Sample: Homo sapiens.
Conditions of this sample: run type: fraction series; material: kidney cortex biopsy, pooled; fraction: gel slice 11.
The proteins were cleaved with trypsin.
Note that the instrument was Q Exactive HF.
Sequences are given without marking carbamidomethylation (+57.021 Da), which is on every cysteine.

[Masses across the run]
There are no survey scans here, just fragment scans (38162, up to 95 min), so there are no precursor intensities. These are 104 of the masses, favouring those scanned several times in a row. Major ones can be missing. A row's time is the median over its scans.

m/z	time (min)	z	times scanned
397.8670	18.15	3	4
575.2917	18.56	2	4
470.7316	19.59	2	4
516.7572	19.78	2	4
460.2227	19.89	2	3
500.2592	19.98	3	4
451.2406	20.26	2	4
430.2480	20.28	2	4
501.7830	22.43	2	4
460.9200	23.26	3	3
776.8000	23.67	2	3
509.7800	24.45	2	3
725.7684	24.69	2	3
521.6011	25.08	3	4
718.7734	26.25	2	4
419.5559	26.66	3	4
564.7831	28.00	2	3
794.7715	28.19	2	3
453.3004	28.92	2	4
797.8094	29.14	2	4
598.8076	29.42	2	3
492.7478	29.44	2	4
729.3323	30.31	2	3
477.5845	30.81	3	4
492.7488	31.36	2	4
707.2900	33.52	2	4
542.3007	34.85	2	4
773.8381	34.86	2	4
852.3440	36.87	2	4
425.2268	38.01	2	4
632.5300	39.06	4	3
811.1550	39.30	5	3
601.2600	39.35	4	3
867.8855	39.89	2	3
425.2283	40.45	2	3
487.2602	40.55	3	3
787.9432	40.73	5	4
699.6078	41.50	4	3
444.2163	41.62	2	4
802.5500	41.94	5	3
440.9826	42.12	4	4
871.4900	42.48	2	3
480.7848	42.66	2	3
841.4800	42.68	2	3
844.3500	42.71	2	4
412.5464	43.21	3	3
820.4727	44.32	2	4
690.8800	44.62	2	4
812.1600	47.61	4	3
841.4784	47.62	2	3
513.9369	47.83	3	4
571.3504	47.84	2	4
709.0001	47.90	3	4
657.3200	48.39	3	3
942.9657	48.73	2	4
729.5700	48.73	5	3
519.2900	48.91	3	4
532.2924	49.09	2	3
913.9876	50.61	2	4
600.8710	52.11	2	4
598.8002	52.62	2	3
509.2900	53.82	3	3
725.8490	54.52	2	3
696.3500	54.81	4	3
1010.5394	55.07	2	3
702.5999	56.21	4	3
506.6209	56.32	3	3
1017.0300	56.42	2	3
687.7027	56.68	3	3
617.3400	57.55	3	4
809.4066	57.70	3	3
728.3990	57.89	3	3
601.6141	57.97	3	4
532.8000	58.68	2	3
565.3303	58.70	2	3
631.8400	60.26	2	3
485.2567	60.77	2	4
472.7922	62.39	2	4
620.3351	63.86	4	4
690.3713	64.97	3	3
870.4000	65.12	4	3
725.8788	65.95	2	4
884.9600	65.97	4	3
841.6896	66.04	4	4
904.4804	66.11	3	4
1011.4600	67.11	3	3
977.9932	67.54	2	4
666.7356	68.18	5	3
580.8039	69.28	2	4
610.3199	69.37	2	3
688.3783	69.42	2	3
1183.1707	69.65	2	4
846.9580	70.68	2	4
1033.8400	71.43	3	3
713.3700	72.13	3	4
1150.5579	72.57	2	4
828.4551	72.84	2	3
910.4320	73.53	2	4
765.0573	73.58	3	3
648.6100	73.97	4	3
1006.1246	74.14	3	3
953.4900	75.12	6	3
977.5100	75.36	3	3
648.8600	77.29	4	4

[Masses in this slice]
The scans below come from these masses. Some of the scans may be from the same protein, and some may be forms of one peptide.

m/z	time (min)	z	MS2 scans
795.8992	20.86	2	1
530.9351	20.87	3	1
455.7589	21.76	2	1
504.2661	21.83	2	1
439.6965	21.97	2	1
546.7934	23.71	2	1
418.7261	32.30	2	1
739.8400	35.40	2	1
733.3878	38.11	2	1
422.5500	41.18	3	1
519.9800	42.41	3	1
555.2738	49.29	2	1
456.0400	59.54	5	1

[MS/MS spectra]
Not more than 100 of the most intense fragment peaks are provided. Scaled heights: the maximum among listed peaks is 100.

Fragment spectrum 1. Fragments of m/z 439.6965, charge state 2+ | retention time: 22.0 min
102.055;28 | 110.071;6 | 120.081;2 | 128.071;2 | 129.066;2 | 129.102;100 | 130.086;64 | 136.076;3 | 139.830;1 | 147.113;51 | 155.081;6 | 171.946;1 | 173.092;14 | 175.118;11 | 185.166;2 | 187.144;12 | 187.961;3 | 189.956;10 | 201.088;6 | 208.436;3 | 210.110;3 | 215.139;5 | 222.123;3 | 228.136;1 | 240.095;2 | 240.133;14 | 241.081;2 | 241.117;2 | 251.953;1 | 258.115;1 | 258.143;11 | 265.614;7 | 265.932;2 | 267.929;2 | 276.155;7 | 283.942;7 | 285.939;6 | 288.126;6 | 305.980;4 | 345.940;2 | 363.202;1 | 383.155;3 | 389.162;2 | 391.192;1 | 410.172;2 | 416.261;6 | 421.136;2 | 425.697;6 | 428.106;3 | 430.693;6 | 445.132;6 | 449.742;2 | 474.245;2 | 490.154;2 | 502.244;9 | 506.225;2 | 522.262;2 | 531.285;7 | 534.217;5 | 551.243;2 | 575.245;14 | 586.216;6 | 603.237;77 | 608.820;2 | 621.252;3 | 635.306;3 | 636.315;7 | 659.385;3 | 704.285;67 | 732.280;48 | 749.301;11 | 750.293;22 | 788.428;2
Suggested sequence: KEDTDDR (moderate)
Fragment matches: 102.055: E immonium; 175.118: y1+; 240.133: b2-H2O+; 241.117: b2-NH3+; 258.143: b2+; 430.693: precursor-H2O++; 506.225: y4+; 603.237: y5-H2O+; 621.252: y5+; 704.285: b6+; 732.280: y6-H2O+; 750.293: y6+

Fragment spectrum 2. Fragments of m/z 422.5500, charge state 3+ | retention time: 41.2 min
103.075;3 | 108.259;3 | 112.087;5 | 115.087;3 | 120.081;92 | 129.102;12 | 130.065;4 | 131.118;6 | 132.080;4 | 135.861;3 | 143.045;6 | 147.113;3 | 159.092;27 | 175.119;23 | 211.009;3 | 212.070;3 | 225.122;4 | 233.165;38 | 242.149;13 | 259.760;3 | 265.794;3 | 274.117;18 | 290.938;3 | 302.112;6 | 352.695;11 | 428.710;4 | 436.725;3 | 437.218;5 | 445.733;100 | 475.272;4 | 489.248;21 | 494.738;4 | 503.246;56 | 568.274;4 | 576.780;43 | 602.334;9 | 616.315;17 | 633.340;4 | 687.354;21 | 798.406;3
Suggested sequence: LFDWANTSRR (high)
Fragment matches: 112.087: R-NH3 immonium; 120.081: F immonium; 159.092: W immonium; 175.119: y1+; 233.165: a2+; 274.117: DW-CO internal; 302.112: DW internal; 352.695: y6++; 436.725: y7-H2O++; 437.218: y7-NH3++; 445.733: y7++; 494.738: y8-NH3++; 503.246: y8++; 568.274: y9-NH3++; 576.780: y9++; 616.315: y5-NH3+; 633.340: y5+; 687.354: y6-NH3+

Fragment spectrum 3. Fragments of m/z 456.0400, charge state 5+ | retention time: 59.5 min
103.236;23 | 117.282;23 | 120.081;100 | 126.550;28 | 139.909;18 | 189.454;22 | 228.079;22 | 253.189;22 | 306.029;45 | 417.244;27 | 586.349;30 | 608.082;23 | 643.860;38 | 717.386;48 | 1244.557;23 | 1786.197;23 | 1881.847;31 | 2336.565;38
Suggested sequence: LEFHQ[+0.9840]SVFDELRDKLLER selected as M+1 (very low); or LEFHQSVFDELRDKLLER selected as M+2 (very low)
Deamidation and a 13C precursor both add about 1 Da.
Fragment matches under the best match: 120.081: F immonium; 417.244: y3+; 586.349: y9++; 643.860: y10++; 717.386: y11++

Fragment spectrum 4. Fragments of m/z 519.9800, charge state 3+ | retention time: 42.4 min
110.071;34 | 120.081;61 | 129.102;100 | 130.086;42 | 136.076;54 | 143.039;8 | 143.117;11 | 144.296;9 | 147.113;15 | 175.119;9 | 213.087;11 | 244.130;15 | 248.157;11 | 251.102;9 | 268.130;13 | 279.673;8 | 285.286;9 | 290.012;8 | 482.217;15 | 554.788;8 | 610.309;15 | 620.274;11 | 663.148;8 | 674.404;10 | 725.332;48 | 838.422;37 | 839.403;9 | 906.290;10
Suggested sequence: unknown

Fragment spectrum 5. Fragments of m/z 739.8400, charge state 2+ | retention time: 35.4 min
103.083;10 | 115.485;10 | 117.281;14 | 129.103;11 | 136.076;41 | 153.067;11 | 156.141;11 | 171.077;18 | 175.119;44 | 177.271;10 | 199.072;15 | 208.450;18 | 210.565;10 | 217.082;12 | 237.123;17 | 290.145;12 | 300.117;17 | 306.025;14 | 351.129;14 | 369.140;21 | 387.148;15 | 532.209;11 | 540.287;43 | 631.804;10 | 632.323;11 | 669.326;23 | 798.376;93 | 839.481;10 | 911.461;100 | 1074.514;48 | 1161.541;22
Suggested sequence: ESTSYIEEHIDR (very high)
Fragment matches: 136.076: Y immonium; 175.119: y1+; 199.072: b2-H2O+; 217.082: b2+; 290.145: y2+; 300.117: b3-H2O+; 387.148: b4-H2O+; 540.287: y4+; 631.804: y10++; 669.326: y5+; 798.376: y6+; 911.461: y7+; 1074.514: y8+; 1161.541: y9+

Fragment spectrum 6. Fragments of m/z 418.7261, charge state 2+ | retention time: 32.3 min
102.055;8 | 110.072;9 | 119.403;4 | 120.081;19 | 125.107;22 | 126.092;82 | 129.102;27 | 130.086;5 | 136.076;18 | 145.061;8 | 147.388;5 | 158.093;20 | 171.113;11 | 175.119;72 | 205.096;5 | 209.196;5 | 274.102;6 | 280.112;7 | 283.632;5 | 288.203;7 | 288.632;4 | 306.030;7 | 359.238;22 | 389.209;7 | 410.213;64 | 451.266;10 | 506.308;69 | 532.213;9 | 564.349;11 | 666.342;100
Suggested sequence: IGACFLR (low)
Fragment matches: 120.081: F immonium; 158.093: y1-NH3+; 171.113: b2+; 175.119: y1+; 288.203: y2+; 410.213: precursor-NH3++; 666.342: y5+

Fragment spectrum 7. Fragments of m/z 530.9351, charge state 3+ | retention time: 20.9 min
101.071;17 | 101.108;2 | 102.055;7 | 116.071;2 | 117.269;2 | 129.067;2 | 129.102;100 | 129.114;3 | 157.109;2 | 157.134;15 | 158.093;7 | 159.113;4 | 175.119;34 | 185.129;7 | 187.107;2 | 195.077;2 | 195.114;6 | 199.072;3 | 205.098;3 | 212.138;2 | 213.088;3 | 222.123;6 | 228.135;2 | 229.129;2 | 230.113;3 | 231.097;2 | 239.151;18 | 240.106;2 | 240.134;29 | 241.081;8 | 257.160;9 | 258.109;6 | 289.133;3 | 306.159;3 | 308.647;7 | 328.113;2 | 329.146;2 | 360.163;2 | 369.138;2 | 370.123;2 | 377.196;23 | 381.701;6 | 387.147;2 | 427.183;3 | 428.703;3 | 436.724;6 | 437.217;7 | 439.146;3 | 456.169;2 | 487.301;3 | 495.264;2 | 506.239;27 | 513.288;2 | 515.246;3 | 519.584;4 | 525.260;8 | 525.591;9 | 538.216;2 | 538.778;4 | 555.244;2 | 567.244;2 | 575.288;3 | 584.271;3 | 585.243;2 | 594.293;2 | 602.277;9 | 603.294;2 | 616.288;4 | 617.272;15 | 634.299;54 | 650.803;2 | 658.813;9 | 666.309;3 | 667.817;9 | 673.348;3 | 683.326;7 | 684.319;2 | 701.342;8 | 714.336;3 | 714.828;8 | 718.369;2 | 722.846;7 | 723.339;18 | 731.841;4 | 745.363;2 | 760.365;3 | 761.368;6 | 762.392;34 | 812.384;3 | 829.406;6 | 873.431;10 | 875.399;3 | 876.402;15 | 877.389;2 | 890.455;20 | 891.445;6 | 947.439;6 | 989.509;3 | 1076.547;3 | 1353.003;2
Suggested sequence: KQEESVQKQEAMR (very high)
Fragment matches: 101.071: Q immonium; 101.108: a1+; 102.055: E immonium; 129.114: R immonium; 157.109: y1-H2O+; 158.093: y1-NH3+; 159.113: SV-CO internal; 175.119: y1+; 187.107: SV internal; 228.135: VQ internal; 230.113: QE-CO internal; 239.151: b2-H2O+; 240.134: b2-NH3+; 257.160: b2+; 258.109: QE internal; 289.133: y2-NH3+; 306.159: y2+; 308.647: y5-H2O++; 329.146: QEA internal; 360.163: y3-NH3+; 377.196: y3+; 381.701: y6++; 436.724: y7-H2O++; 437.217: y7-NH3++; 495.264: y8++; 506.239: y4+; 515.246: b4+; 525.260: precursor-NH3+++; 525.591: precursor-NH3+++ iso1; 538.778: y9++; 584.271: b5-H2O+; 585.243: b5-NH3+; 594.293: y10-H2O++; 602.277: b5+; 603.294: y10++; 616.288: y5-H2O+; 617.272: y5-NH3+; 634.299: y5+; 658.813: y11-H2O++; 667.817: y11++; 673.348: a6+; 683.326: b6-H2O+; 684.319: b6-NH3+; 701.342: b6+; 722.846: y12-H2O++; 723.339: y12-NH3++; 731.841: y12++; 745.363: y6-NH3+; 762.392: y6+; 812.384: b7-NH3+; 829.406: b7+; 873.431: y7-NH3+; 890.455: y7+; 989.509: y8+; 1076.547: y9+

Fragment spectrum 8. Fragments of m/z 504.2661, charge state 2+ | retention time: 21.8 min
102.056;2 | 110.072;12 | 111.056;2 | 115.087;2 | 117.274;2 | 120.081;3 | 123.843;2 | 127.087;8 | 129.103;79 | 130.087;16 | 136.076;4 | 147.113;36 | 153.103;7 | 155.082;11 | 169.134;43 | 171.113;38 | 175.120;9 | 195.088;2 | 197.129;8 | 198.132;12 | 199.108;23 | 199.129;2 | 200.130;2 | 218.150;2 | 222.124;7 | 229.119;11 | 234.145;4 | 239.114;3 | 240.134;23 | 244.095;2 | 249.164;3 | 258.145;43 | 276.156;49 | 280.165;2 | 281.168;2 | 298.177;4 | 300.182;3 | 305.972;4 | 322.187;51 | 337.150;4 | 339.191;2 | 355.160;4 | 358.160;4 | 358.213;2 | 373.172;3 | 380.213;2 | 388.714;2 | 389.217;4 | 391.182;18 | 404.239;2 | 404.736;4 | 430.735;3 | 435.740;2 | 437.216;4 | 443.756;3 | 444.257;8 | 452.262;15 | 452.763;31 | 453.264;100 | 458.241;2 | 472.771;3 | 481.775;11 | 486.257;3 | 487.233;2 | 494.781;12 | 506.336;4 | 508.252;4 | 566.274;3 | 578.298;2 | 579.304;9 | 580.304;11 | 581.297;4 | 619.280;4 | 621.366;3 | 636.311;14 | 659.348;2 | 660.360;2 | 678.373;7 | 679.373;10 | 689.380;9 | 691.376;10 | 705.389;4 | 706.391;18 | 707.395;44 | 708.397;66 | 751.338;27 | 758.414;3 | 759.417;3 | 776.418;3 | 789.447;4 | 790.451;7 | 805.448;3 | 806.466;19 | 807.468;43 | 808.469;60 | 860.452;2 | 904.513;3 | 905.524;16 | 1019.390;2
Suggested sequence: not identified

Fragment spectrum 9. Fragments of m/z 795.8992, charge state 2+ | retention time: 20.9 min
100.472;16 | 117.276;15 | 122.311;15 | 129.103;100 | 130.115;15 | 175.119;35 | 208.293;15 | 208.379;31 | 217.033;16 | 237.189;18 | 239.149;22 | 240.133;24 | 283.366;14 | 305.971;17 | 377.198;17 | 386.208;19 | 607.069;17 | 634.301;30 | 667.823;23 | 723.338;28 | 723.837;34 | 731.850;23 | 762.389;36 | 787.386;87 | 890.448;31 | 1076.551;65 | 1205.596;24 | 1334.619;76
Same neutral mass as scan 7, at another charge and at about the same time. Recurring here: that scan's y1+, y3+, y5+, y6+, y7+, y9+, y11++ and y12++.
Suggested sequence: KQEESVQKQEAMR (very high)
Fragment matches: 175.119: y1+; 239.149: b2-H2O+; 240.133: b2-NH3+; 377.198: y3+; 386.208: b3+; 634.301: y5+; 667.823: y11++; 723.338: y12-NH3++; 723.837: y12-NH3++ iso1; 731.850: y12++; 762.389: y6+; 787.386: precursor-NH3++; 890.448: y7+; 1076.551: y9+; 1205.596: y10+; 1334.619: y11+

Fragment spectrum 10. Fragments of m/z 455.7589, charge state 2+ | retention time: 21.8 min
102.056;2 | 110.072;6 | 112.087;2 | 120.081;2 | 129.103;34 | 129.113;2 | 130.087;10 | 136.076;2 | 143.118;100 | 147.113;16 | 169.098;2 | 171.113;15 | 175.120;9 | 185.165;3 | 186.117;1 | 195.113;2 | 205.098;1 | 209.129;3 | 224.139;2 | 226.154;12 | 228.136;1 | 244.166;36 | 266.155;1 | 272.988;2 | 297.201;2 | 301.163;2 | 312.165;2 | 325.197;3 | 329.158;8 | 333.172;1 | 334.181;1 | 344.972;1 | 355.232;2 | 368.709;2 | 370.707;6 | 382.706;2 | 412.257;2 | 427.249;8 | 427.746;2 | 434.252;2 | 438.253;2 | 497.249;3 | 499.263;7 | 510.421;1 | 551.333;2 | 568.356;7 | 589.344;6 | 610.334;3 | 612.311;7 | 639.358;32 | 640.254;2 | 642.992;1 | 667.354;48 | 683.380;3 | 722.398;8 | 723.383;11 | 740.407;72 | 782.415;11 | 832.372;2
Suggested sequence: GLGDRPAPK (very high)
Fragment matches: 112.087: R-NH3 immonium; 129.103: y1-H2O+; 129.113: R immonium; 130.087: y1-NH3+; 143.118: a2+; 147.113: y1+; 169.098: PA internal; 171.113: b2+; 226.154: y2-H2O+; 228.136: b3+; 244.166: y2+; 325.197: RPA internal; 329.158: GDR internal; 334.181: b7++; 370.707: y7++; 382.706: b8++; 412.257: y4+; 427.249: y8++; 499.263: b5+; 551.333: y5-NH3+; 568.356: y5+; 639.358: a7+; 667.354: b7+; 683.380: y6+; 722.398: y7-H2O+; 723.383: y7-NH3+; 740.407: y7+

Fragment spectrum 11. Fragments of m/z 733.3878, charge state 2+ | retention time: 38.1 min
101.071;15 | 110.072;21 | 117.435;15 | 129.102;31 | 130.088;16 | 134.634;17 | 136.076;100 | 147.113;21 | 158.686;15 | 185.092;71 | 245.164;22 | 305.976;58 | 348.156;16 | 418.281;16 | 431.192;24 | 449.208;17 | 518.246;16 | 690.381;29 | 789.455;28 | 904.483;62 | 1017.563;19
Suggested sequence: [+26.0157]-TGYTLDVTTGQRK (high)
Fragment matches: 101.071: Q immonium; 129.102: y1-H2O+; 130.088: y1-NH3+; 136.076: Y immonium; 147.113: y1+; 185.092: b2+; 348.156: b3+; 431.192: b4-H2O+; 449.208: b4+; 690.381: y6+; 789.455: y7+; 904.483: y8+; 1017.563: y9+

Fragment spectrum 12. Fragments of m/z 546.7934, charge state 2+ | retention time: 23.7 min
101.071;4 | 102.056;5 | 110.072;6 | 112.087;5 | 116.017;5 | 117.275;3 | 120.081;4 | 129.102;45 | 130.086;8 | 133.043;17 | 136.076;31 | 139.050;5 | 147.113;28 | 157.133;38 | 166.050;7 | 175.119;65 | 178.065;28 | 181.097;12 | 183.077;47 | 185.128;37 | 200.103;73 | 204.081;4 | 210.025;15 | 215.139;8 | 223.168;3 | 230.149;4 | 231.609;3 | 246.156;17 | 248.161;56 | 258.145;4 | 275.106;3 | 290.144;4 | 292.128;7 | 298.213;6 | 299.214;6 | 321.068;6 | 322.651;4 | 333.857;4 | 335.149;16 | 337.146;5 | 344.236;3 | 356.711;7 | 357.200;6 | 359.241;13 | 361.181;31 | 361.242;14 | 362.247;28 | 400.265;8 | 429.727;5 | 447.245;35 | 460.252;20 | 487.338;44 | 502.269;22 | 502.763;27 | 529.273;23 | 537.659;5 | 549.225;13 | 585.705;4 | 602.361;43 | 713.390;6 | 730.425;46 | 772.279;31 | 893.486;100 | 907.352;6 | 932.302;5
Suggested sequence: AQYQDKLAR (very high)
Fragment matches: 101.071: Q immonium; 112.087: R-NH3 immonium; 136.076: Y immonium; 157.133: LA-CO internal; 175.119: y1+; 183.077: b2-NH3+; 185.128: LA internal; 200.103: b2+; 246.156: y2+; 292.128: QY internal; 356.711: y6-H2O++; 357.200: y6-NH3++; 359.241: y3+; 447.245: y7++; 487.338: y4+; 502.269: y8-H2O++; 502.763: y8-NH3++; 602.361: y5+; 713.390: y6-NH3+; 730.425: y6+; 893.486: y7+

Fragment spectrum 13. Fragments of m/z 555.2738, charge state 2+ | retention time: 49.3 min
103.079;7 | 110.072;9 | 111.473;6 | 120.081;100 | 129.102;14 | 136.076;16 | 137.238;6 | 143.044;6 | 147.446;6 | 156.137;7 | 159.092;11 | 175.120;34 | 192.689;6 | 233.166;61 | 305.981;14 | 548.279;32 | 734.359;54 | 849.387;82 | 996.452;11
Suggested sequence: LFDWANTSR (very high)
Fragment matches: 120.081: F immonium; 159.092: W immonium; 175.120: y1+; 233.166: a2+; 548.279: y5+; 734.359: y6+; 849.387: y7+; 996.452: y8+

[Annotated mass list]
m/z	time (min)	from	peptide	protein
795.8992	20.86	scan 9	KQEESVQKQEAMR	ATAD3A (or a close relative)
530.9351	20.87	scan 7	KQEESVQKQEAMR	ATAD3A (or a close relative)
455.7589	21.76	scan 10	GLGDRPAPK	ATAD3A (or a close relative)
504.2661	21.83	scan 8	unlabelled	-
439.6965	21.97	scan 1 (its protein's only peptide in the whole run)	KEDTDDR (uncertain)	SETDB1, if the peptide is right (rests on one peptide)
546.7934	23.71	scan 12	AQYQDKLAR	ATAD3A (or a close relative)
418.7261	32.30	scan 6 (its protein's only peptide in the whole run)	IGACFLR (uncertain)	ARHGEF40, if the peptide is right (rests on one peptide)
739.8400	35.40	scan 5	ESTSYIEEHIDR	VPS33B
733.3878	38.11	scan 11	[+26.0157]-TGYTLDVTTGQRK	SYNCRIP (or a close relative)
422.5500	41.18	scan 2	LFDWANTSRR	ATAD3A (or a close relative)
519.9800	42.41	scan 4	unlabelled	-
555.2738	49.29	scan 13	LFDWANTSR	ATAD3A (or a close relative)
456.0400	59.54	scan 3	LEFHQ[+0.9840]SVFDELRDKLLER selected as M+1 (only a guess)	NELFB, if the peptide is right

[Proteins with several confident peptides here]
- Scans 2, 7, 9, 10, 12 and 13: 5 peptides of ATPase family AAA domain-containing protein 3A (ATAD3A, Q9NVI7). These scans cover residues 36-44, 130-138, 158-170 and 395-404 of its 586 residues. Each could also come from a close relative.